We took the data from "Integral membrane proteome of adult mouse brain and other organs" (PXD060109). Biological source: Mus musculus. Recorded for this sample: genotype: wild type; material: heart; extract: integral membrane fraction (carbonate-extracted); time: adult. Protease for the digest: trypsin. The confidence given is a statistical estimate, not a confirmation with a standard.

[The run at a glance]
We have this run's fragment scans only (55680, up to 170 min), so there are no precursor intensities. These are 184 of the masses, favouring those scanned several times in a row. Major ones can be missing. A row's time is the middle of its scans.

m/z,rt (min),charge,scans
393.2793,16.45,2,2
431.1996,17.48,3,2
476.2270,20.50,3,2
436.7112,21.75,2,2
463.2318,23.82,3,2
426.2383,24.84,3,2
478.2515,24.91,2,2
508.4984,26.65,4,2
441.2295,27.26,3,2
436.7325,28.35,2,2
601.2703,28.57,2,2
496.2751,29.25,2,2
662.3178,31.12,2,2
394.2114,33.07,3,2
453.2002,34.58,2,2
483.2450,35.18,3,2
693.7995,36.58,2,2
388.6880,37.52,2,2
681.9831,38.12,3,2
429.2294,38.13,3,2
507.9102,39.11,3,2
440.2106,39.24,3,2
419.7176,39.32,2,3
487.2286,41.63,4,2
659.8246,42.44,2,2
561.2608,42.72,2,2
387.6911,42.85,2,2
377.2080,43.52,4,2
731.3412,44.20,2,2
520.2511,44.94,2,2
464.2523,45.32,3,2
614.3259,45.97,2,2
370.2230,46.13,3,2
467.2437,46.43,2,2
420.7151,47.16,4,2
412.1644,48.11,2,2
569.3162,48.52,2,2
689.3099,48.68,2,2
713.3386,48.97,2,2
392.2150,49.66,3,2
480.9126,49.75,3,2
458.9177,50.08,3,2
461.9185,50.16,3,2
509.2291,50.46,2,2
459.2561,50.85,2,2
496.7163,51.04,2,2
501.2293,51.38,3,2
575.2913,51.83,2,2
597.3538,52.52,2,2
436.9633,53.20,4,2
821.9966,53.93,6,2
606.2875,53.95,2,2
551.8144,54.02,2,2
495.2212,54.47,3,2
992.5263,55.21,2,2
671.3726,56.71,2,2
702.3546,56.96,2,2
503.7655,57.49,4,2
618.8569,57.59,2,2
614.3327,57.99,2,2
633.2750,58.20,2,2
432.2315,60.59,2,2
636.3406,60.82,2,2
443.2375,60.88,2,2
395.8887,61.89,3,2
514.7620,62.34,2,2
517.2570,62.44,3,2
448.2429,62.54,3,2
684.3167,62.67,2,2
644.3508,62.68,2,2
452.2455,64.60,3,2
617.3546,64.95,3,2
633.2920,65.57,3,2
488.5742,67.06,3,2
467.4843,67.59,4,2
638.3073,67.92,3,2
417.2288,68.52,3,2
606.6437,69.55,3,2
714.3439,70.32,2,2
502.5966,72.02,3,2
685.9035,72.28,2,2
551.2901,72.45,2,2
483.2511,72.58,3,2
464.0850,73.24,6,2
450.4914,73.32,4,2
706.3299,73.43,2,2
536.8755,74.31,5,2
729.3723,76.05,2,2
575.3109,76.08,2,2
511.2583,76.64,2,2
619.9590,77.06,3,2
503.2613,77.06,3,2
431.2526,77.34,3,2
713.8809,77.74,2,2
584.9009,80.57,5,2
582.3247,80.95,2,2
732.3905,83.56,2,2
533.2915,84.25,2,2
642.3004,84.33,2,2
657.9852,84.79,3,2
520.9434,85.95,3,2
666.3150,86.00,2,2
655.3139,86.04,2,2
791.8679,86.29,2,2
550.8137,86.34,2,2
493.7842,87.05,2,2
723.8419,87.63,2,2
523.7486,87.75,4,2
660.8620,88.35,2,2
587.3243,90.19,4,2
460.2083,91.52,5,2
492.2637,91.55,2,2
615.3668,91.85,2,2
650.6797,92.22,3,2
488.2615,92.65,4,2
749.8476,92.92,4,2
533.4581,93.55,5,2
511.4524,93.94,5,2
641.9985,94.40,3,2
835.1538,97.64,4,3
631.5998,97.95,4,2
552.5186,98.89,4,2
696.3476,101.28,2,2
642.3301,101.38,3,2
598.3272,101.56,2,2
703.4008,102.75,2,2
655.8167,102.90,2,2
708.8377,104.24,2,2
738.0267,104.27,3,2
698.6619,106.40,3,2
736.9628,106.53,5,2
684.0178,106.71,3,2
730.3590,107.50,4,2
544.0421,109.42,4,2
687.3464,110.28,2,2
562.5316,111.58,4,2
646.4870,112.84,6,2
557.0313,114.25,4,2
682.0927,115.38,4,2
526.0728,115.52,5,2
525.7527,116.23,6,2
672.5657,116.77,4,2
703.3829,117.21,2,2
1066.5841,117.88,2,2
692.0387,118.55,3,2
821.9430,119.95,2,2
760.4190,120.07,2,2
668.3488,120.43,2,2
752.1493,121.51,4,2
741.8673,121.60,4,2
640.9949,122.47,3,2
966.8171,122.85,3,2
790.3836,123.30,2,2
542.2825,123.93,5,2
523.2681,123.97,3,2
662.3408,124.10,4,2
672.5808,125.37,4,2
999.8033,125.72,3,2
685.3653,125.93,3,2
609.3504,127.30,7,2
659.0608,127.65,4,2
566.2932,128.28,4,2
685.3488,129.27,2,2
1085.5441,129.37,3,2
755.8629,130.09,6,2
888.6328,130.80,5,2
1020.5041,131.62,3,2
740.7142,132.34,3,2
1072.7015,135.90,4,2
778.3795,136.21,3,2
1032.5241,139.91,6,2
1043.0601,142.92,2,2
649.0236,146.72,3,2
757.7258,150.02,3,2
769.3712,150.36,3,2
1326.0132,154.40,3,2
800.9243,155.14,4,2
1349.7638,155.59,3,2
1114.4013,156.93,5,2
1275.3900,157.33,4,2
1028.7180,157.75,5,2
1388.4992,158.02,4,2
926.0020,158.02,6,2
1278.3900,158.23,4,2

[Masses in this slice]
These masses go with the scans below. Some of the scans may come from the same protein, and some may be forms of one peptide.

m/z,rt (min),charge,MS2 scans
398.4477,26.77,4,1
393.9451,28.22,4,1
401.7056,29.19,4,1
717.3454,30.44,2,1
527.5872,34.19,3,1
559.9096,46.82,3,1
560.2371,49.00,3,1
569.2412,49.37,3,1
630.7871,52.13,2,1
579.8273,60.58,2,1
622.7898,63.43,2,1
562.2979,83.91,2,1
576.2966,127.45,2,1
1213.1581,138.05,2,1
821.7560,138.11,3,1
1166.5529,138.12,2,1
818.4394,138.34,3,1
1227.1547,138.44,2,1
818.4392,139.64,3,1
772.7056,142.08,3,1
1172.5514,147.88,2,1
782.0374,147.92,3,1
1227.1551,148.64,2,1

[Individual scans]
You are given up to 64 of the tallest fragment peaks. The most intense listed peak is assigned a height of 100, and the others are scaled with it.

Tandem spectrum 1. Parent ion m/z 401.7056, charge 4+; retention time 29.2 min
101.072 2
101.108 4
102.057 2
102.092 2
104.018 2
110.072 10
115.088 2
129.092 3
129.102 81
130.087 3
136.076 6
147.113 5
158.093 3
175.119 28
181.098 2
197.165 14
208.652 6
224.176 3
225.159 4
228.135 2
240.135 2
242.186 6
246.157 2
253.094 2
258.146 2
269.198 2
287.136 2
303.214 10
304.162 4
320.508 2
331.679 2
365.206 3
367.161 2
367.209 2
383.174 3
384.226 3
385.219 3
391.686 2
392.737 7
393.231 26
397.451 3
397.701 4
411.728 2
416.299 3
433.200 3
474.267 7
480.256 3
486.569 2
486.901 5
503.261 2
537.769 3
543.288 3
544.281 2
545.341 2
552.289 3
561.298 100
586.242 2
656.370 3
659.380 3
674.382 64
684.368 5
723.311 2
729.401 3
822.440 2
Best candidate: KQC(+71.04)VDHYNEIKR
Confidence: moderate, 75%
Other possibilities: n/a
From: NADH dehydrogenase [ubiquinone] 1 alpha subcomplex subunit 10, mitochondrial (Ndufa10, Q99LC3), if the peptide is right
Peak annotations:
175.119 → y1
303.214 → y2
110.072 → imm. H
136.076 → imm. Y
208.652 → y3++
397.701 → p-NH3++++ M+1
101.108 → a1
397.451 → p-NH3++++
480.256 → y7++
158.093 → y1-NH3
383.174 → b6-NH3++
659.380 → y5
416.299 → y3
537.769 → y8++
101.072 → imm. Q
822.440 → y6
102.057 → imm. E
391.686 → b6++
240.135 → b2-NH3
411.728 → y6++
545.341 → y4
586.242 → b9-NH3++
320.508 → y7+++

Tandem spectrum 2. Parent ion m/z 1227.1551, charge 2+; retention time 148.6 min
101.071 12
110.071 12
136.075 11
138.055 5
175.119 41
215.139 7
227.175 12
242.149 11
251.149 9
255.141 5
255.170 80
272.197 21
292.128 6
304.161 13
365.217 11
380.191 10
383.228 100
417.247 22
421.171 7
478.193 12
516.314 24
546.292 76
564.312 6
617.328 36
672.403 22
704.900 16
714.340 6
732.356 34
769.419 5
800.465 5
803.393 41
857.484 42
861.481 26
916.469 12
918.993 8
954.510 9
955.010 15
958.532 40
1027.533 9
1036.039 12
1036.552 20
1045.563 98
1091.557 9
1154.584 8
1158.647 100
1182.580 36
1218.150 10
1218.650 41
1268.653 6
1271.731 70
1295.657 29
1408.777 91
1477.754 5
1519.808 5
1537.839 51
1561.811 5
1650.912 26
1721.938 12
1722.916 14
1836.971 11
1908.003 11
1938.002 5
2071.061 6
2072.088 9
Best candidate: (+27.99)-LLQYADALEHLLSTGQGVVLER
Confidence: high, 90%
Other possibilities: n/a
From: NADH dehydrogenase [ubiquinone] 1 alpha subcomplex subunit 10, mitochondrial (Ndufa10, Q99LC3)
Peak annotations:
383.228 → b3
1158.647 → y11
1045.563 → y10
1408.777 → y13
255.170 → b2
546.292 → b4
1271.731 → y12
1537.839 → y14
857.484 → y8
175.119 → y1
803.393 → b7
1218.650 → p-NH3++
958.532 → y9
617.328 → b5
1182.580 → b10
732.356 → b6
1295.657 → b11
1650.912 → y15
861.481 → y16++
516.314 → y4
672.403 → y6
417.247 → y3
704.900 → y13++
955.010 → y18++ M+1
304.161 → y2
110.071 → imm. H
1036.039 → y19++
478.193 → int(QYAD)
227.175 → a2
916.469 → b8
1721.938 → y16
101.071 → imm. Q
242.149 → int(LQ)
1836.971 → y17
1908.003 → y18
136.075 → imm. Y
365.217 → b3-H2O
380.191 → int(LEH)
1218.150 → p-H2O++
954.510 → y18++
251.149 → int(HL)
1091.557 → y20-NH3++
1154.584 → a10
918.993 → y17++
421.171 → int(YADA)
292.128 → int(QY)
714.340 → b6-H2O
2071.061 → y19
1938.002 → b18
769.419 → y14++
1477.754 → b13-H2O
800.465 → y7
1519.808 → y14-H2O

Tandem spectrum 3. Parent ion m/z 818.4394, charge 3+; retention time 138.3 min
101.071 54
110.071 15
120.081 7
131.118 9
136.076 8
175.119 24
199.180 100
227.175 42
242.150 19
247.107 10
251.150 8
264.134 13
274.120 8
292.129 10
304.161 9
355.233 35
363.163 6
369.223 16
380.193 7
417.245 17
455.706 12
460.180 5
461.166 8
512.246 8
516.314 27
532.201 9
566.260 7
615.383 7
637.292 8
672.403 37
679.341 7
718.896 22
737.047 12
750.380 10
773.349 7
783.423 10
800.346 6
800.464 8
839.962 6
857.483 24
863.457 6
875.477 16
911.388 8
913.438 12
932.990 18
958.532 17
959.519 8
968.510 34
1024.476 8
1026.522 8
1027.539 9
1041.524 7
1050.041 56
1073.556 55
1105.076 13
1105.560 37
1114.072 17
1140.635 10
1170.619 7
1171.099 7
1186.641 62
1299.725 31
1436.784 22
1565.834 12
Same neutral mass as scan 2, in a different charge state, but 10 min earlier. A modification may sit on another residue here, which would move the fragments between the two sites. Recurring here: scan 2's y1, y2, y3, y4, y6, y7, y8 and y9.
Best candidate: LLQYADALEHLLS(+27.99)TGQGVVLER
Confidence: high, 90%
Other possibilities: n/a
From: NADH dehydrogenase [ubiquinone] 1 alpha subcomplex subunit 10, mitochondrial (Ndufa10, Q99LC3)
Peak annotations:
199.180 → a2
1186.641 → y11
1050.041 → y19++
1073.556 → y10
101.071 → imm. Q
227.175 → b2
1105.560 → y20-NH3++
672.403 → y6
355.233 → b3
968.510 → y18++
1299.725 → y12
516.314 → y4
857.483 → y8
175.119 → y1
1436.784 → y13
718.896 → y13++
242.150 → int(LQ)
932.990 → y17++
417.245 → y3
1114.072 → y20++
958.532 → y9
875.477 → y16++
110.071 → imm. H
264.134 → int(QY-CO)
1565.834 → y14
292.129 → int(QY)
783.423 → y14++
304.161 → y2
136.076 → imm. Y
800.464 → y7
251.150 → int(HL)
1041.524 → y19-NH3++
615.383 → y5
1170.619 → y21++
380.193 → int(LEH)
839.962 → y15++
363.163 → int(QYA)

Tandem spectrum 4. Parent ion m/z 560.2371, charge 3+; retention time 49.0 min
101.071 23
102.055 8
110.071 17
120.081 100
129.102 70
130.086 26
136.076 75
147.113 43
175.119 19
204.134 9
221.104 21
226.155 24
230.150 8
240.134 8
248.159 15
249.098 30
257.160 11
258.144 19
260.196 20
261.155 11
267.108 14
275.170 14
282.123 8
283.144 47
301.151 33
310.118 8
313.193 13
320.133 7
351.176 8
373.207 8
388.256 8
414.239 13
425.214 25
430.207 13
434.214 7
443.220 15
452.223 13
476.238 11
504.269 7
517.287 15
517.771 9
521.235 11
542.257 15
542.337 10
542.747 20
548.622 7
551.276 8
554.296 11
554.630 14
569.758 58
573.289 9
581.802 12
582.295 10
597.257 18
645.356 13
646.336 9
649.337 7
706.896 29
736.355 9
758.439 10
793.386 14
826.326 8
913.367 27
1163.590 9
Best candidate: FYDDPKSNDGN(+0.98)SYR
Confidence: high, 95%
Other possibilities: n/a
From: NADH dehydrogenase [ubiquinone] 1 alpha subcomplex subunit 10, mitochondrial (Ndufa10, Q99LC3)
Peak annotations:
120.081 → imm. F
136.076 → imm. Y
569.758 → y10++
283.144 → a2
913.367 → y8
425.214 → y3
175.119 → y1
597.257 → y5
542.257 → int(PKSND)
521.235 → y9++
826.326 → y7

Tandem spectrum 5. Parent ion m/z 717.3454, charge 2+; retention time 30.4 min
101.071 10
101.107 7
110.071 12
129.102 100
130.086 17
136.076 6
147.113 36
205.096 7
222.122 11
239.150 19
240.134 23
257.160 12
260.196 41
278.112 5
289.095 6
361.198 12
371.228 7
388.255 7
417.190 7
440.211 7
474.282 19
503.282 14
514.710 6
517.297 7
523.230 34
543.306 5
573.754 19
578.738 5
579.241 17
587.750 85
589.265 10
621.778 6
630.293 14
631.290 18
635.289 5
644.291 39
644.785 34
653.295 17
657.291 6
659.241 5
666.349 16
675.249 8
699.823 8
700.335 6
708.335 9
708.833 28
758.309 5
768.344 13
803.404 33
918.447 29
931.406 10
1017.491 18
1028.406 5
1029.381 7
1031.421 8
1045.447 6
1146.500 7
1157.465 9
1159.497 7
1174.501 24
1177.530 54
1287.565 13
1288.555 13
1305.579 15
Best candidate: KQC(+57.02)VDHYNEIK
Confidence: very high, 99%
Other possibilities: n/a
From: NADH dehydrogenase [ubiquinone] 1 alpha subcomplex subunit 10, mitochondrial (Ndufa10, Q99LC3)
Peak annotations:
129.102 → y1-H2O
587.750 → b9++
1177.530 → y9
260.196 → y2
644.291 → b10++
147.113 → y1
644.785 → y10-NH3++
523.230 → b8++
803.404 → y6
708.833 → p-NH3++
1174.501 → b9
240.134 → b2-NH3
239.150 → b2-H2O
1017.491 → y8
631.290 → b5
653.295 → y10++
130.086 → y1-NH3
579.241 → b9-NH3++
666.349 → y5
1305.579 → y10
503.282 → y4
768.344 → b6
1288.555 → y10-NH3
1287.565 → b10
110.071 → imm. H
257.160 → b2
931.406 → b7
101.071 → imm. Q
589.265 → y9++
708.335 → p-H2O++
1157.465 → b9-NH3
371.228 → y3-H2O
417.190 → b3
101.107 → a1
1146.500 → a9
289.095 → int(QC(+57.02))
514.710 → b8-NH3++
1045.447 → b8
136.076 → imm. Y
578.738 → b9-H2O++
635.289 → b10-H2O++
278.112 → int(YN)

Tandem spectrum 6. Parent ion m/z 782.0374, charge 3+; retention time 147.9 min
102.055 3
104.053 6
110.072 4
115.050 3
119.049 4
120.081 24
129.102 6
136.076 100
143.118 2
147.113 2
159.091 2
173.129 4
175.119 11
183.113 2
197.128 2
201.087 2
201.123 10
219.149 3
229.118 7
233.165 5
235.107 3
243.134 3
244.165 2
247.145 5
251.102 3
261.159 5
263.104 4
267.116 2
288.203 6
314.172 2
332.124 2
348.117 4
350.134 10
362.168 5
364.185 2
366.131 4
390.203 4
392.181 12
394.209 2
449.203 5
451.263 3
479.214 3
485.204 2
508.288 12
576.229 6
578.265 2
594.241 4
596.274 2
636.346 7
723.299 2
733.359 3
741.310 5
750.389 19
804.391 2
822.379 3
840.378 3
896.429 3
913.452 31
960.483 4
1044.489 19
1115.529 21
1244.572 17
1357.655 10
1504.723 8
Best candidate: (+27.99)-SIYSDFVFLEAMYNQGYIR
Confidence: very low, 35%
Other possibilities: SIYS(+27.99)DFVFLEAMYNQGYIR (very low, 30%); S(+27.99)IYSDFVFLEAMYNQGYIR (very low, 25%)
From: NADH dehydrogenase [ubiquinone] 1 alpha subcomplex subunit 10, mitochondrial (Ndufa10, Q99LC3)
Peak annotations (top candidate):
136.076 → imm. Y
913.452 → y7
120.081 → imm. F
1115.529 → y9
750.389 → y6
1044.489 → y8
1244.572 → y10
392.181 → b3
508.288 → y4
175.119 → y1
201.123 → a2
350.134 → int(SDF)
1357.655 → y11
1504.723 → y12
229.118 → b2
636.346 → y5
288.203 → y2
576.229 → b5-H2O
104.053 → imm. M
362.168 → int(DFV)
233.165 → int(FL-CO)
247.145 → int(FV)
741.310 → b6
449.203 → int(SDFV)
261.159 → int(FL)
390.203 → int(FLE)
366.131 → int(YSD)
594.241 → b5
263.104 → int(DF)
348.117 → int(YSD-H2O)
251.102 → int(YS)
479.214 → b4
219.149 → int(FV-CO)
896.429 → y7-NH3
243.134 → int(LE)
840.378 → b7
451.263 → y3
102.055 → imm. E
235.107 → int(DF-CO)
733.359 → y6-NH3
201.087 → int(EA)
394.209 → int(FVF)
332.124 → int(SDF-H2O)
723.299 → b6-H2O
364.185 → a3
314.172 → int(LEA)

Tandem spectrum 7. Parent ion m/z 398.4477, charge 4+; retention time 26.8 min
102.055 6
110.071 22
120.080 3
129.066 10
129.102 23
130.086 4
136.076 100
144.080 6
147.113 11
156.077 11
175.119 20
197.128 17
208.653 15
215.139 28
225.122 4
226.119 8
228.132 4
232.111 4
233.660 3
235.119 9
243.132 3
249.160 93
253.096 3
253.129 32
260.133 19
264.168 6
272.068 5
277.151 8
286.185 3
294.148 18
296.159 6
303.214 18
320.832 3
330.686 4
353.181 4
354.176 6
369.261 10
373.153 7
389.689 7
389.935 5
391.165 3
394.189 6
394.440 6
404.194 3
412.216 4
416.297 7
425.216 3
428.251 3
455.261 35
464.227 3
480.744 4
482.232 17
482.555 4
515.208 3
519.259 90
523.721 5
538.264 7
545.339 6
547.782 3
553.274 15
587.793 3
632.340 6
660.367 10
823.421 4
Best candidate: KQC(+57.02)VDHYN(+0.98)EIKR
Confidence: very high, 99%
Other possibilities: n/a
From: NADH dehydrogenase [ubiquinone] 1 alpha subcomplex subunit 10, mitochondrial (Ndufa10, Q99LC3)
Peak annotations:
136.076 → imm. Y
110.071 → imm. H
175.119 → y1
303.214 → y2
208.653 → y3++
660.367 → y5
416.297 → y3
538.264 → y8++
394.440 → p-NH3++++ M+1
545.339 → y4
264.168 → y4-H2O++
394.189 → p-NH3++++
102.055 → imm. E
523.721 → b8++
823.421 → y6
412.216 → y6++
480.744 → y7++
330.686 → y5++
120.080 → b2-H2O++
515.208 → b8-NH3++
587.793 → y9++
320.832 → y7+++
286.185 → y2-NH3

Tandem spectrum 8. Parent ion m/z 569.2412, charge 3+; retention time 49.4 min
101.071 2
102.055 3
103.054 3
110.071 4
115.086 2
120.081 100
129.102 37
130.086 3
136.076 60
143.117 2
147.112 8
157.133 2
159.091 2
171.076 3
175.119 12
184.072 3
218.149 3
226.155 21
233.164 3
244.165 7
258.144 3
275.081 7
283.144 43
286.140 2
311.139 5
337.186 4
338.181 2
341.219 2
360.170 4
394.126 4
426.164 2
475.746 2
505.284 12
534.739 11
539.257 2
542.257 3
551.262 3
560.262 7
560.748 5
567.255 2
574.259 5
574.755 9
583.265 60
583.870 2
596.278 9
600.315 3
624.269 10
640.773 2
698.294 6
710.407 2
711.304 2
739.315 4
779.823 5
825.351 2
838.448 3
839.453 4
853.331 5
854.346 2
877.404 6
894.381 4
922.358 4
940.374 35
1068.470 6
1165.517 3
Relative to scan 4, this peptide measures about 27.01 Da heavier. Recurring here: that scan's y1. Moved by the same mass, divided by the ion's charge: scan 4's y8 to 940.374, y9++ to 534.739, y10++ to 583.265.
Best candidate: FYDDPKS(+27.99)NDGNSYR
Confidence: high, 85%
Other possibilities: n/a
From: NADH dehydrogenase [ubiquinone] 1 alpha subcomplex subunit 10, mitochondrial (Ndufa10, Q99LC3)
Peak annotations:
120.081 → imm. F
583.265 → y10++
136.076 → imm. Y
283.144 → a2
940.374 → y8
226.155 → int(PK)
175.119 → y1
534.739 → y9++
574.755 → y10-NH3++
596.278 → y5
1068.470 → y9
698.294 → y12++
779.823 → y13++
574.259 → y10-H2O++
311.139 → b2
394.126 → int(YDD)
922.358 → y8-H2O
1165.517 → y10
338.181 → y2
825.351 → y7
426.164 → b3
711.304 → y6
539.257 → y4
640.773 → y11++

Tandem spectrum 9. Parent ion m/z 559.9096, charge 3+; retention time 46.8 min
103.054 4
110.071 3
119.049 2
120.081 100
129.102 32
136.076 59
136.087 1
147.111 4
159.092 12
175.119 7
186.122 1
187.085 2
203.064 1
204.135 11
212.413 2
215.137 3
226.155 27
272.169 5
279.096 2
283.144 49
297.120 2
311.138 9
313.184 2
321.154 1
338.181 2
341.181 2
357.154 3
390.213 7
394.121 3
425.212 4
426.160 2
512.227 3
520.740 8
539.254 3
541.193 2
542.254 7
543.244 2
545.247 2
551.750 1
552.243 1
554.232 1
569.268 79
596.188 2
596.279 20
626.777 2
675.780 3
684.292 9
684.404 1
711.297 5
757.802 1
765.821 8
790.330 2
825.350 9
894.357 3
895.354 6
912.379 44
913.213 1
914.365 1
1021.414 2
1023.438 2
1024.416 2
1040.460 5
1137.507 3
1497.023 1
Compared with scan 4, the neutral mass is about 0.98 Da lighter. Recurring here: scan 4's y1 and y3. Shifted by that mass, divided by the ion's charge: scan 4's y5 to 596.279, y7 to 825.350, y8 to 912.379, y9++ to 520.740, y10++ to 569.268.
Best candidate: FYDDPKSNDGNSYR
Confidence: very high, 99%
Other possibilities: n/a
From: NADH dehydrogenase [ubiquinone] 1 alpha subcomplex subunit 10, mitochondrial (Ndufa10, Q99LC3)
Peak annotations:
120.081 → imm. F
569.268 → y10++
136.076 → imm. Y
283.144 → a2
912.379 → y8
226.155 → int(PK)
596.279 → y5
825.350 → y7
311.138 → b2
684.292 → y12++
765.821 → y13++
520.740 → y9++
175.119 → y1
542.254 → int(PKSND)
895.354 → y8-NH3
711.297 → y6
1040.460 → y9
425.212 → y3
539.254 → y4
394.121 → int(YDD)
1137.507 → y10
894.357 → y8-H2O
512.227 → y9-NH3++
675.780 → y12-NH3++
313.184 → int(PKS)
541.193 → b4
426.160 → b3
338.181 → y2
341.181 → int(DPK)
1023.438 → y9-NH3
279.096 → int(YD)
626.777 → y11++
554.232 → p-NH3+++
321.154 → y2-NH3

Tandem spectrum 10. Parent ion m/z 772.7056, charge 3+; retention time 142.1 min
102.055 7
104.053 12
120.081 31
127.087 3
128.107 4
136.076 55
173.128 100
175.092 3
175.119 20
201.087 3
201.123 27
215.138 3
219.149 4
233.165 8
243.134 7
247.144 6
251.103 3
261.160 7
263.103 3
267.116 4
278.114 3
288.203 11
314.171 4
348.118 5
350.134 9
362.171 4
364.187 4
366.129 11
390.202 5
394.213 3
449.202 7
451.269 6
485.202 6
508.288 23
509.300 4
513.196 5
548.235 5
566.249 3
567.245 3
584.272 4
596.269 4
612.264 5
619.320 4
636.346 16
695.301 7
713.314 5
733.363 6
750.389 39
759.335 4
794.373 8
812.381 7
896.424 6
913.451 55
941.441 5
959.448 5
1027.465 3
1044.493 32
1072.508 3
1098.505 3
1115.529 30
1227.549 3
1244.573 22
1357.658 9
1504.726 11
Best candidate: SIYSDFVFLEAMYNQGYIR
Confidence: very high, 99%
Other possibilities: n/a
From: NADH dehydrogenase [ubiquinone] 1 alpha subcomplex subunit 10, mitochondrial (Ndufa10, Q99LC3)
Peak annotations:
173.128 → a2
913.451 → y7
136.076 → imm. Y
750.389 → y6
1044.493 → y8
120.081 → imm. F
1115.529 → y9
201.123 → b2
508.288 → y4
1244.573 → y10
175.119 → y1
636.346 → y5
104.053 → imm. M
1504.726 → y12
288.203 → y2
366.129 → int(YSD)
350.134 → int(SDF)
1357.658 → y11
233.165 → int(FL-CO)
794.373 → b7-H2O
449.202 → int(SDFV)
695.301 → b6-H2O
243.134 → int(LE)
102.055 → imm. E
261.160 → int(FL)
812.381 → b7
733.363 → y6-NH3
451.269 → y3
896.424 → y7-NH3
247.144 → int(FV)
548.235 → b5-H2O
513.196 → int(YSDF)
348.118 → int(YSD-H2O)
390.202 → int(FLE)
959.448 → b8
941.441 → b8-H2O
713.314 → b6
364.187 → b3
619.320 → y5-NH3
362.171 → int(DFV)
219.149 → int(FV-CO)
314.171 → int(LEA)
263.103 → int(DF)
278.114 → int(YN)
251.103 → int(YS)
1227.549 → y10-NH3
1098.505 → y9-NH3
566.249 → b5
1027.465 → y8-NH3
394.213 → int(FVF)
201.087 → int(EA)
215.138 → int(LE-CO)

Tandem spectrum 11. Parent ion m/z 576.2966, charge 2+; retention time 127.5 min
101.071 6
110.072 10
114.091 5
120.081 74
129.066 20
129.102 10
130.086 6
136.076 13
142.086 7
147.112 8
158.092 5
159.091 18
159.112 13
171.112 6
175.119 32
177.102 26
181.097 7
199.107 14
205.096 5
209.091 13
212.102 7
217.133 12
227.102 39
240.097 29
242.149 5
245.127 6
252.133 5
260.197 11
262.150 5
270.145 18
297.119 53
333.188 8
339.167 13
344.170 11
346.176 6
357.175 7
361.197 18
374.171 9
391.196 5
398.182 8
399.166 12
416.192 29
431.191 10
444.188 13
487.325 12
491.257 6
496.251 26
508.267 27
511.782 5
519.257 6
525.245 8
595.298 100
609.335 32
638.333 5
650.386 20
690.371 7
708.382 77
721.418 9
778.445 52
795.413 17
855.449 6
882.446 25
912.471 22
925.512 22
Best candidate: (+27.99)-LQSWLYASR
Confidence: high, 90%
Other possibilities: n/a
From: NADH dehydrogenase [ubiquinone] 1 alpha subcomplex subunit 10, mitochondrial (Ndufa10, Q99LC3)
Peak annotations:
609.335 → y5
175.119 → y1
496.251 → y4
882.446 → y7
270.145 → b2
159.091 → imm. W
795.413 → y6
136.076 → imm. Y
339.167 → b3-H2O
525.245 → b4-H2O
333.188 → y3
142.086 → b1
357.175 → b3
101.071 → imm. Q
245.127 → y2-NH3
114.091 → a1
252.133 → b2-H2O
638.333 → b5-H2O
242.149 → a2
158.092 → y1-NH3
262.150 → y2

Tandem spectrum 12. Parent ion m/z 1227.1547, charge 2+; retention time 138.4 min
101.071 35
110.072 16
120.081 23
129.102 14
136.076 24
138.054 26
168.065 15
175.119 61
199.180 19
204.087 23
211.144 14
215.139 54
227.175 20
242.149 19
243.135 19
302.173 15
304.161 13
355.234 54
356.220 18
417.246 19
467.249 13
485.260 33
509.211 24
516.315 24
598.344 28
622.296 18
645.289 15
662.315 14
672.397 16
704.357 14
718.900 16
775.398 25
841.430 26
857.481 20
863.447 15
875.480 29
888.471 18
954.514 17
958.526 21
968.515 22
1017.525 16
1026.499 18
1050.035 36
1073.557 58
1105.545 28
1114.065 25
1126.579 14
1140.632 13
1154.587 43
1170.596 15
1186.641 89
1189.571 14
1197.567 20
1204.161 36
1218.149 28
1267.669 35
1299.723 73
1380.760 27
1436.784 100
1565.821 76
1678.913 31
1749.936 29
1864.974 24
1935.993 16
The same precursor as scan 2, but 10 min earlier. A modification may sit on another residue here, which would move the fragments between the two sites. Recurring here: scan 2's y1, y2, y3, y4, y6, y8 and y9.
Best candidate: LLQYADALEHLLS(+27.99)TGQGVVLER
Confidence: high, 85%
Other possibilities: n/a
From: NADH dehydrogenase [ubiquinone] 1 alpha subcomplex subunit 10, mitochondrial (Ndufa10, Q99LC3)
Peak annotations:
1436.784 → y13
1186.641 → y11
1565.821 → y14
1299.723 → y12
175.119 → y1
1073.557 → y10
215.139 → int(LE-CO)
355.234 → b3
1154.587 → b10
1050.035 → y19++
1267.669 → b11
101.071 → imm. Q
1678.913 → y15
1749.936 → y16
875.480 → y16++
1105.545 → y20-NH3++
1218.149 → p-H2O++
1380.760 → b12
775.398 → b7
1114.065 → y20++
516.315 → y4
1864.974 → y17
136.076 → imm. Y
968.515 → y18++
958.526 → y9
227.175 → b2
857.481 → y8
243.135 → int(LE)
199.180 → a2
242.149 → int(LQ)
417.246 → y3
888.471 → b8
672.397 → y6
1935.993 → y18
718.900 → y13++
1017.525 → b9
110.072 → imm. H
1170.596 → y21++
704.357 → b6
304.161 → y2

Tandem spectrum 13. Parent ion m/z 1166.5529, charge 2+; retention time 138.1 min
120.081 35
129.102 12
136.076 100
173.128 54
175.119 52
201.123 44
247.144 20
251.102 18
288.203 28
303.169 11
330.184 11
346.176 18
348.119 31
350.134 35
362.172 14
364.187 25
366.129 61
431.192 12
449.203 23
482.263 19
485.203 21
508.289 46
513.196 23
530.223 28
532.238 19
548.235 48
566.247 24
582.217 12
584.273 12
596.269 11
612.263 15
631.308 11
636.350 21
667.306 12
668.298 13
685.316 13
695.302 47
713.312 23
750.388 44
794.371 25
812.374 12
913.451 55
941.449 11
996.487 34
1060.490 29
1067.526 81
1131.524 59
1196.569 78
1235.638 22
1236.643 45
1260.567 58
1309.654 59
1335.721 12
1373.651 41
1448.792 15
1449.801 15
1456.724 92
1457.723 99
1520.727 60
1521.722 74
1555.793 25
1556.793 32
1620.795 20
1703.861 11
Against scan 10, the neutral mass is about 16.00 Da heavier. Shared peaks include scan 10's b6, b7, y1, y2, y4, y5, y6 and y7. Moved by the same mass: that scan's y8 to 1060.490, y9 to 1131.524, y10 to 1260.567, y11 to 1373.651, y12 to 1520.727.
Best candidate: SIYSDFVFLEAM(+15.99)YNQGYIR
Confidence: very high, 99%
Other possibilities: n/a
From: NADH dehydrogenase [ubiquinone] 1 alpha subcomplex subunit 10, mitochondrial (Ndufa10, Q99LC3)
Peak annotations:
136.076 → imm. Y
1457.723 → y12-CH4SO M+1
1456.724 → y12-CH4SO
1067.526 → y9-CH4SO
1196.569 → y10-CH4SO
1521.722 → y12 M+1
366.129 → int(YSD)
1520.727 → y12
1131.524 → y9
1309.654 → y11-CH4SO
1260.567 → y10
913.451 → y7
173.128 → a2
175.119 → y1
548.235 → b5-H2O
695.302 → b6-H2O
508.289 → y4
750.388 → y6
201.123 → b2
1373.651 → y11
350.134 → int(SDF)
120.081 → imm. F
996.487 → y8-CH4SO
1556.793 → y13-CH4SO M+1
348.119 → int(YSD-H2O)
1060.490 → y8
288.203 → y2
364.187 → b3
1555.793 → y13-CH4SO
794.371 → b7-H2O
566.247 → b5
513.196 → int(YSDF)
449.203 → int(SDFV)
713.312 → b6
636.350 → y5
247.144 → int(FV)
251.102 → int(YS)
346.176 → b3-H2O
362.172 → int(DFV)
685.316 → a6
812.374 → b7
941.449 → y15++

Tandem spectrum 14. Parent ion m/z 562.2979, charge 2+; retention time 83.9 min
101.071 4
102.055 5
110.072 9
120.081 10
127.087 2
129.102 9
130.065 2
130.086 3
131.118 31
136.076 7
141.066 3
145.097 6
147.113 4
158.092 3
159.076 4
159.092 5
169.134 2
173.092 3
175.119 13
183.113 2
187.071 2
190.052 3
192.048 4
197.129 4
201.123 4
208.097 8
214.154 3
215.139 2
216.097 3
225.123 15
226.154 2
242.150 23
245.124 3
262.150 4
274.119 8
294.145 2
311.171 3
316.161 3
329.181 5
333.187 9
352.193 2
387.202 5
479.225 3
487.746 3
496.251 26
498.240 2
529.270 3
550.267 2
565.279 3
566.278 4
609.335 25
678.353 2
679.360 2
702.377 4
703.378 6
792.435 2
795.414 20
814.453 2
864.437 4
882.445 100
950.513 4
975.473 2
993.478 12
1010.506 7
Compared with scan 11, this peptide measures about 28.00 Da lighter. Shared peaks include that scan's y1, y2, y3, y4, y5, y6 and y7. Shifted by that mass: scan 11's b2 to 242.150, b3 to 329.181.
Best candidate: LQSWLYASR
Confidence: very high, 99%
Other possibilities: n/a
From: NADH dehydrogenase [ubiquinone] 1 alpha subcomplex subunit 10, mitochondrial (Ndufa10, Q99LC3)
Peak annotations:
882.445 → y7
496.251 → y4
609.335 → y5
242.150 → b2
795.414 → y6
225.123 → b2-NH3
175.119 → y1
993.478 → y8-NH3
333.187 → y3
274.119 → int(SW)
136.076 → imm. Y
1010.506 → y8
329.181 → b3
387.202 → int(SWL)
159.092 → imm. W
864.437 → y7-H2O
159.076 → int(AS)
262.150 → y2
101.071 → imm. Q
479.225 → y4-NH3
141.066 → int(AS-H2O)
311.171 → b3-H2O
158.092 → y1-NH3
245.124 → y2-NH3
316.161 → y3-NH3
216.097 → int(QS)
214.154 → a2
550.267 → int(SWLY)

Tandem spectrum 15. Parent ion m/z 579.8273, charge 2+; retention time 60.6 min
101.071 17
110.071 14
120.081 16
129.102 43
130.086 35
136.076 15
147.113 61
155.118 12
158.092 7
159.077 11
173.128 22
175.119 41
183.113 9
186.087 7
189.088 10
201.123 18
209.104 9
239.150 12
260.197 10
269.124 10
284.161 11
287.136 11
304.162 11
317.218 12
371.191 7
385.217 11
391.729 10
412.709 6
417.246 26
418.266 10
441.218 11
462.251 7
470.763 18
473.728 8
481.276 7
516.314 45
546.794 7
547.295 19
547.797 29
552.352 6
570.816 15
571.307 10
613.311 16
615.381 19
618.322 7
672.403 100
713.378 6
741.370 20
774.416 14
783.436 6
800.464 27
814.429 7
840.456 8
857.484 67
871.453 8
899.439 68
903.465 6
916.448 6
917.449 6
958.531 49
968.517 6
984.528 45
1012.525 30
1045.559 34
Against scan 12, the neutral mass is about 1294.65 Da lighter. Shared peaks include that scan's y1, y2, y3, y4, y6, y8 and y9.
Best candidate: LSTGQGVVLER
Confidence: very high, 99%
Other possibilities: n/a
From: NADH dehydrogenase [ubiquinone] 1 alpha subcomplex subunit 10, mitochondrial (Ndufa10, Q99LC3)
Peak annotations:
672.403 → y6
857.484 → y8
958.531 → y9
516.314 → y4
984.528 → b10
175.119 → y1
1045.559 → y10
800.464 → y7
417.246 → y3
173.128 → a2
615.381 → y5
201.123 → b2
470.763 → y9-H2O++
101.071 → imm. Q
304.162 → y2
287.136 → y2-NH3
159.077 → int(TG)
284.161 → b3-H2O
391.729 → y7-H2O++
189.088 → int(ST)
183.113 → b2-H2O
840.456 → y8-NH3
158.092 → y1-NH3
186.087 → int(GQ)
783.436 → y7-NH3

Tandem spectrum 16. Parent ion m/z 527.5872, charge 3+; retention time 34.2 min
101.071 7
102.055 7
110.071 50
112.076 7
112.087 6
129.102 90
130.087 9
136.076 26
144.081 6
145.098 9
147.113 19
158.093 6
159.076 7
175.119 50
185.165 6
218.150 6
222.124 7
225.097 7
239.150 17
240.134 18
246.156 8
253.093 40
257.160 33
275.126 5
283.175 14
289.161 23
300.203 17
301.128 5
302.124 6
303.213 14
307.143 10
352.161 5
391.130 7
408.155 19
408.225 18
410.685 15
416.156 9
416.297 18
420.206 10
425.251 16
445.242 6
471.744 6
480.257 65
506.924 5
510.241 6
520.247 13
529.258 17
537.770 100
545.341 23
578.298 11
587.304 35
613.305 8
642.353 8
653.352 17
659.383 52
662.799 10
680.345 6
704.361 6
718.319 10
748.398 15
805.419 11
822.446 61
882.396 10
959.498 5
Against scan 7, the neutral mass is about 10.02 Da lighter. The peaks in common include that scan's y1, y2, y3 and y4.
Best candidate: KQC(+47.98)VDHYNEIKR
Confidence: high, 90%
Other possibilities: n/a
From: NADH dehydrogenase [ubiquinone] 1 alpha subcomplex subunit 10, mitochondrial (Ndufa10, Q99LC3)
Peak annotations:
537.770 → y8++
480.257 → y7++
822.446 → y6
659.383 → y5
110.071 → imm. H
175.119 → y1
253.093 → int(DH)
587.304 → y9++
257.160 → b2
136.076 → imm. Y
545.341 → y4
408.155 → b3
240.134 → b2-NH3
416.297 → y3
529.258 → y8-NH3++
239.150 → b2-H2O
303.213 → y2
805.419 → y6-NH3
578.298 → y9-H2O++
718.319 → y11-NH3++
662.799 → y10++
416.156 → int(DHY)
642.353 → y5-NH3
225.097 → int(DH-CO)
102.055 → imm. E
391.130 → b3-NH3
101.071 → imm. Q
112.087 → imm. R-NH3
471.744 → y7-NH3++
158.093 → y1-NH3
352.161 → int(VDH)
959.498 → y7
301.128 → int(HY)

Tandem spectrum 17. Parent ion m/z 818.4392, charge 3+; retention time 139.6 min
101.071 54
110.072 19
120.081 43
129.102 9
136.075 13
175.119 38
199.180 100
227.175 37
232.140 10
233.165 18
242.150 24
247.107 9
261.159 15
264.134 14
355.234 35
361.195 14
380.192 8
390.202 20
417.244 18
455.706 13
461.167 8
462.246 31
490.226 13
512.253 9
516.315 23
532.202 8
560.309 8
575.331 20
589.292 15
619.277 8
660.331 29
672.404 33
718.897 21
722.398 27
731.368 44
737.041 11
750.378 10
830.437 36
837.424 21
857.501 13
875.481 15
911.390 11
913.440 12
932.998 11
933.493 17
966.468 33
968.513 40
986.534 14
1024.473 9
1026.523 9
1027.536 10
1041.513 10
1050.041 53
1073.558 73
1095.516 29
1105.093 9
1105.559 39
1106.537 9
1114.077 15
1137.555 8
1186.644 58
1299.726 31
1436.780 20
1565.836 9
Same neutral mass as scan 2, at another charge, but 9 min earlier. A modification may sit on another residue here, which would move the fragments between the two sites. Recurring here: scan 2's y1, y3, y4 and y6.
Best candidate: LLQYADALEHLLST(+27.99)GQGVVLER
Confidence: moderate, 80%
Other possibilities: LLQYADALEHLLS(+27.99)TGQGVVLER (very low, 5%)
From: NADH dehydrogenase [ubiquinone] 1 alpha subcomplex subunit 10, mitochondrial (Ndufa10, Q99LC3)
Peak annotations (top candidate):
199.180 → a2
1073.558 → y10
1186.644 → y11
101.071 → imm. Q
1050.041 → y19++
968.513 → y18++
1105.559 → y20-NH3++
175.119 → y1
227.175 → b2
355.234 → b3
672.404 → y6
1299.726 → y12
242.150 → int(LQ)
516.315 → y4
718.897 → y13++
1436.780 → y13
110.072 → imm. H
417.244 → y3
933.493 → y17++ M+1
1114.077 → y20++
875.481 → y16++
986.534 → y9
136.075 → imm. Y
932.998 → y17++
1565.836 → y14
380.192 → int(LEH)
1137.555 → b10-NH3

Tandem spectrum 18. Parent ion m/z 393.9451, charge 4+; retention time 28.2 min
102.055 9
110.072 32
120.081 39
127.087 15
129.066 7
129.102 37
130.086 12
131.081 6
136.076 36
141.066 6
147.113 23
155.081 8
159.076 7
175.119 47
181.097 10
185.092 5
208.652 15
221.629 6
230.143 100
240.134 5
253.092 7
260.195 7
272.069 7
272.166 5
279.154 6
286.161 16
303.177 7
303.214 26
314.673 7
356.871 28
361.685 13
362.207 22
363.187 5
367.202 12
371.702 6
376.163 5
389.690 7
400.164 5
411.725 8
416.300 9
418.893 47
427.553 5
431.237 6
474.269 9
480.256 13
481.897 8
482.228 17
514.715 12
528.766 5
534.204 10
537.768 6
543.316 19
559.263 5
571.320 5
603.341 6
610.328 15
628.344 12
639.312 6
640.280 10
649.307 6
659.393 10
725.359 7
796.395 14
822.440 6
Compared with scan 16, this peptide measures about 7.99 Da lighter. Recurring here: scan 16's y1, y2, y3, y5, y6, y7++ and y8++. Shifted by that mass: scan 16's b3 to 400.164.
Best candidate: KQ(-17.03)C(+57.02)VDHYNEIKR
Confidence: moderate, 75%
Other possibilities: n/a
From: NADH dehydrogenase [ubiquinone] 1 alpha subcomplex subunit 10, mitochondrial (Ndufa10, Q99LC3), if the peptide is right
Peak annotations:
175.119 → y1
136.076 → imm. Y
110.072 → imm. H
303.214 → y2
482.228 → y11+++
208.652 → y3++
480.256 → y7++
514.715 → b8++
659.393 → y5
416.300 → y3
102.055 → imm. E
411.725 → y6++
389.690 → p-NH3++++
537.768 → y8++
822.440 → y6
240.134 → b2
376.163 → b6++
400.164 → b3
528.766 → y8-H2O++

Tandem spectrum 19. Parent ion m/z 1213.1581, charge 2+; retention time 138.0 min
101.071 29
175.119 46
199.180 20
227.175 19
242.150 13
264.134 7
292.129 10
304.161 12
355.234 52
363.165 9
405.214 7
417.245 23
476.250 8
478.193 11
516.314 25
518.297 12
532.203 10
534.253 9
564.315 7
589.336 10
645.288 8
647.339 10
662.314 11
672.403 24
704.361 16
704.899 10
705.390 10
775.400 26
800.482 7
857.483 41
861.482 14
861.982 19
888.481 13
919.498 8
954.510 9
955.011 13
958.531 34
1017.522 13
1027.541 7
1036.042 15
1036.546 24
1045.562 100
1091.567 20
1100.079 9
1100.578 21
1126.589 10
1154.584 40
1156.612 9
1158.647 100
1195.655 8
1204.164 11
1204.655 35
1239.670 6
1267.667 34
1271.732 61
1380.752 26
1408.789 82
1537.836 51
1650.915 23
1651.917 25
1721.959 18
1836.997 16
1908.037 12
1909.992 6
Relative to scan 12, this peptide measures about 27.99 Da lighter. Recurring here: scan 12's b12, y1, y2, y3, y4, y6, y8 and y9. Moved by the same mass, divided by the ion's charge: that scan's y10 to 1045.562, y11 to 1158.647, y12 to 1271.732, y13 to 1408.789, y13++ to 704.899.
Best candidate: LLQYADALEHLLSTGQGVVLER
Confidence: very high, 99%
Other possibilities: n/a
From: NADH dehydrogenase [ubiquinone] 1 alpha subcomplex subunit 10, mitochondrial (Ndufa10, Q99LC3)
Peak annotations:
1158.647 → y11
1045.562 → y10
1408.789 → y13
1271.732 → y12
355.234 → b3
1537.836 → y14
175.119 → y1
857.483 → y8
1154.584 → b10
1204.655 → p-NH3++
1267.667 → b11
958.531 → y9
101.071 → imm. Q
1380.752 → b12
775.400 → b7
516.314 → y4
1651.917 → y15 M+1
672.403 → y6
1036.546 → y19++ M+1
1650.915 → y15
417.245 → y3
1100.578 → y20++ M+1
1091.567 → y20-NH3++
199.180 → a2
227.175 → b2
861.982 → y16++ M+1
1721.959 → y16
704.361 → b6
1036.042 → y19++
861.482 → y16++
242.150 → int(LQ)
955.011 → y18++ M+1
888.481 → b8
1017.522 → b9
304.161 → y2
518.297 → b4
478.193 → int(QYAD)
704.899 → y13++
1126.589 → a10
589.336 → b5
292.129 → int(QY)
954.510 → y18++
1100.079 → y20++
1156.612 → y21++
363.165 → int(QYA)
476.250 → int(LQYA)
264.134 → int(QY-CO)
405.214 → int(LQY)
1909.992 → b18
1239.670 → a11

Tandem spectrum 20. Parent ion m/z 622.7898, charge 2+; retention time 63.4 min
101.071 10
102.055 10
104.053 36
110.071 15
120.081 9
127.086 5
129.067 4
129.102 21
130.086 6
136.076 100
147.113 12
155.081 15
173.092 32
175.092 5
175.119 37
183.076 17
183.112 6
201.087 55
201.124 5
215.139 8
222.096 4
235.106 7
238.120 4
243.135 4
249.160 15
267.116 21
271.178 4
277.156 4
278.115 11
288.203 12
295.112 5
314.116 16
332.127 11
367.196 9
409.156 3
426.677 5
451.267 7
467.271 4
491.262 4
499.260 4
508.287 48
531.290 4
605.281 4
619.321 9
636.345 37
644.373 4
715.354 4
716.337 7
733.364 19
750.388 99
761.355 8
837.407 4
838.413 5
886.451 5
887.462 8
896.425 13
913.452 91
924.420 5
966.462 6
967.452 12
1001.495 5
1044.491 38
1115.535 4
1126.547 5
Compared with scan 10, this peptide measures about 1071.53 Da lighter. Recurring here: that scan's y2, y3, y4, y5, y6, y7, y8 and y9.
Best candidate: EAMYNQGYIR
Confidence: very high, 99%
Other possibilities: n/a
From: NADH dehydrogenase [ubiquinone] 1 alpha subcomplex subunit 10, mitochondrial (Ndufa10, Q99LC3)
Peak annotations:
136.076 → imm. Y
750.388 → y6
913.452 → y7
201.087 → b2
508.287 → y4
1044.491 → y8
636.345 → y5
175.119 → y1
104.053 → imm. M
173.092 → a2
267.116 → int(MY-CO)
733.364 → y6-NH3
183.076 → b2-H2O
314.116 → b3-H2O
249.160 → int(YI-CO)
896.425 → y7-NH3
288.203 → y2
332.127 → b3
278.115 → int(YN)
102.055 → a1
101.071 → imm. Q
619.321 → y5-NH3
451.267 → y3
295.112 → int(MY)
277.156 → int(YI)
271.178 → y2-NH3
491.262 → y4-NH3
1115.535 → y9
409.156 → int(MYN)

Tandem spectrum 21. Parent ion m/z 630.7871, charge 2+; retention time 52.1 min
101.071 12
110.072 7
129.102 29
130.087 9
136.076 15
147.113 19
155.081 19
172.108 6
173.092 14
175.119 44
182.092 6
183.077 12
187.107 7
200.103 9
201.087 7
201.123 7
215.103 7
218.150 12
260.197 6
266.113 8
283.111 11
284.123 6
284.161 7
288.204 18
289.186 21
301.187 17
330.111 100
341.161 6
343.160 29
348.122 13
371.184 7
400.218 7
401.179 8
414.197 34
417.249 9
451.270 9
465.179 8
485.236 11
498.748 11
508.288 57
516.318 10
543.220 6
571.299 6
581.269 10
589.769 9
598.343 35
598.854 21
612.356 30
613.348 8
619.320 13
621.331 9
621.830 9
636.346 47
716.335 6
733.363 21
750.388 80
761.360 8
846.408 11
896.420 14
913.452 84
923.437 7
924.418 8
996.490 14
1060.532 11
Compared with scan 20, this peptide measures about 15.99 Da heavier. Recurring here: that scan's b2, y1, y2, y3, y4, y5, y6 and y7. Shifted by that mass: that scan's b3 to 348.122.
Best candidate: EAM(+15.99)YNQGYIR
Confidence: very high, 99%
Other possibilities: n/a
From: NADH dehydrogenase [ubiquinone] 1 alpha subcomplex subunit 10, mitochondrial (Ndufa10, Q99LC3)
Peak annotations:
330.111 → b3-H2O
913.452 → y7
750.388 → y6
508.288 → y4
636.346 → y5
175.119 → y1
733.363 → y6-NH3
288.204 → y2
136.076 → imm. Y
173.092 → a2
996.490 → y8-CH4SO
896.420 → y7-NH3
619.320 → y5-NH3
348.122 → b3
101.071 → imm. Q
183.077 → b2-H2O
451.270 → y3
201.087 → b2
284.123 → b3-CH4SO

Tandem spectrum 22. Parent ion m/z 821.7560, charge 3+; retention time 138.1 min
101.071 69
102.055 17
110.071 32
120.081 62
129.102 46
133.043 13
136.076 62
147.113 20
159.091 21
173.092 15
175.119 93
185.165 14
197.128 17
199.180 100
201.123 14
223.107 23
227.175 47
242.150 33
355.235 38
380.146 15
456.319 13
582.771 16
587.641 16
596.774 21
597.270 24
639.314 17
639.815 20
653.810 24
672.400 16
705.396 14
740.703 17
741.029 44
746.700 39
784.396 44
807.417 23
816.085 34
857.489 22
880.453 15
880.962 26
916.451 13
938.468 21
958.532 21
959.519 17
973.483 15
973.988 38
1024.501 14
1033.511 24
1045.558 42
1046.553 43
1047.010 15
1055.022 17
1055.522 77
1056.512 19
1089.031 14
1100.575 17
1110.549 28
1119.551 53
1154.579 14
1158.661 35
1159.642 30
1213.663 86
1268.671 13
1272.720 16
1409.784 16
Against scan 19, the neutral mass is about 37.94 Da heavier. Recurring here: scan 19's b2, b3, y1, y6, y8, y9, y10 and y11. Shifted by that mass, divided by the ion's charge: scan 19's y16++ to 880.453, y18++ to 973.483, y19++ to 1055.022.
Best candidate: LLQYADALEHLLSTGQGVVLER and a calcium ion in place of two protons (+37.947 Da), position not fixed by the fragments
Confidence: high, 90%
Other possibilities: n/a
From: NADH dehydrogenase [ubiquinone] 1 alpha subcomplex subunit 10, mitochondrial (Ndufa10, Q99LC3)
Peak annotations:
199.180 → a2
175.119 → y1
101.071 → imm. Q
136.076 → imm. Y
227.175 → b2
1046.553 → y10 M+1
1045.558 → y10
355.235 → b3
1158.661 → y11
816.085 → p-NH3+++
110.071 → imm. H
1110.549 → y20-NH3++
880.962 → y16++ M+1
857.489 → y8
958.532 → y9
596.774 → b10++
102.055 → imm. E
1055.022 → y19++
672.400 → y6
973.483 → y18++
880.453 → y16++

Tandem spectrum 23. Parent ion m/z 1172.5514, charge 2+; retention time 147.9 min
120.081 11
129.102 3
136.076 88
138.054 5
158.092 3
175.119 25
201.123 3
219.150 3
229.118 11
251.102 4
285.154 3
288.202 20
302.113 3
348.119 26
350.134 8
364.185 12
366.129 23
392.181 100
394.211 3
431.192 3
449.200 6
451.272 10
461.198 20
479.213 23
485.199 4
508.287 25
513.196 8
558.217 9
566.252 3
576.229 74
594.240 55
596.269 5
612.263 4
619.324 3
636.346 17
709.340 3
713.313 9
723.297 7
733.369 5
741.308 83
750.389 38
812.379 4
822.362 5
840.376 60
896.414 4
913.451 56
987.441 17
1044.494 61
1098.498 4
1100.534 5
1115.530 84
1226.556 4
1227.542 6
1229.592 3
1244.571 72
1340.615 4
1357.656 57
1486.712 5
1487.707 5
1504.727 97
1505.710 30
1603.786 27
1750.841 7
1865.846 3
Compared with scan 10, this peptide measures about 27.99 Da heavier. Shared peaks include scan 10's y5, y6, y7, y8, y9, y10, y11 and y12. Moved by the same mass: scan 10's b2 to 229.118, b3 to 392.181, b5 to 594.240, b6 to 741.308, b7 to 840.376.
Best candidate: (+27.99)-SIYSDFVFLEAMYNQGYIR
Confidence: high, 85%
Other possibilities: n/a
From: NADH dehydrogenase [ubiquinone] 1 alpha subcomplex subunit 10, mitochondrial (Ndufa10, Q99LC3)
Peak annotations:
392.181 → b3
1504.727 → y12
136.076 → imm. Y
1115.530 → y9
741.308 → b6
576.229 → b5-H2O
1244.571 → y10
1044.494 → y8
840.376 → b7
1357.656 → y11
913.451 → y7
594.240 → b5
750.389 → y6
1603.786 → y13
348.119 → int(YSD-H2O)
508.287 → y4
175.119 → y1
366.129 → int(YSD)
479.213 → b4
461.198 → b4-H2O
288.202 → y2
987.441 → b8
636.346 → y5
364.185 → a3
120.081 → imm. F
229.118 → b2
713.313 → a6
350.134 → int(SDF)
513.196 → int(YSDF)
723.297 → b6-H2O
1227.542 → y10-NH3
449.200 → int(SDFV)
1100.534 → b9
822.362 → b7-H2O
1487.707 → y12-NH3
1486.712 → y12-H2O
812.379 → a7
1098.498 → y9-NH3
1226.556 → y10-H2O
251.102 → int(YS)
201.123 → a2
619.324 → y5-NH3
394.211 → int(FVF)
158.092 → y1-NH3

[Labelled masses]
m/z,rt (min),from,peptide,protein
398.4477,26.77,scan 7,KQC(+57.02)VDHYN(+0.98)EIKR,Ndufa10
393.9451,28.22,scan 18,KQ(-17.03)C(+57.02)VDHYNEIKR (uncertain),"Ndufa10, if the peptide is right"
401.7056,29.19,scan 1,KQC(+71.04)VDHYNEIKR (uncertain),"Ndufa10, if the peptide is right"
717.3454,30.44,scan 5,KQC(+57.02)VDHYNEIK,Ndufa10
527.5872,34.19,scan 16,KQC(+47.98)VDHYNEIKR,Ndufa10
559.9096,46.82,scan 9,FYDDPKSNDGNSYR,Ndufa10
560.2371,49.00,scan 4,FYDDPKSNDGN(+0.98)SYR,Ndufa10
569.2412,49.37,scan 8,FYDDPKS(+27.99)NDGNSYR,Ndufa10
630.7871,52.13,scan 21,EAM(+15.99)YNQGYIR,Ndufa10
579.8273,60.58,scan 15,LSTGQGVVLER,Ndufa10
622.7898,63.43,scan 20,EAMYNQGYIR,Ndufa10
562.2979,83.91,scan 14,LQSWLYASR,Ndufa10
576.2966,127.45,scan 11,(+27.99)-LQSWLYASR,Ndufa10
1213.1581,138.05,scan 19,LLQYADALEHLLSTGQGVVLER,Ndufa10
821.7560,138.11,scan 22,"LLQYADALEHLLSTGQGVVLER, carrying a calcium ion in place of two protons (+37.947 Da) at an undetermined site",Ndufa10
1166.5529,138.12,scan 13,SIYSDFVFLEAM(+15.99)YNQGYIR,Ndufa10
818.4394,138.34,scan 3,LLQYADALEHLLS(+27.99)TGQGVVLER,Ndufa10
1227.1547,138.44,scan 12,LLQYADALEHLLS(+27.99)TGQGVVLER,Ndufa10
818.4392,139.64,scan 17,LLQYADALEHLLST(+27.99)GQGVVLER (site uncertain),Ndufa10
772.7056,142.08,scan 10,SIYSDFVFLEAMYNQGYIR,Ndufa10
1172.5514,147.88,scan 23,(+27.99)-SIYSDFVFLEAMYNQGYIR,Ndufa10
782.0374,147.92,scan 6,(+27.99)-SIYSDFVFLEAMYNQGYIR (site uncertain),Ndufa10
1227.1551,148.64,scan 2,(+27.99)-LLQYADALEHLLSTGQGVVLER,Ndufa10

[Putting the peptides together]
- Scans 2, 3, 4, 5, 6, 7, 8, 9, 10, 11, 12, 13, 14, 15, 16, 17, 19, 20, 21, 22 and 23: 8 peptides of NADH dehydrogenase [ubiquinone] 1 alpha subcomplex subunit 10, mitochondrial (Ndufa10, Q99LC3). These scans cover residues 117-192 of its 355 residues. Scans 1 and 18 may belong here too.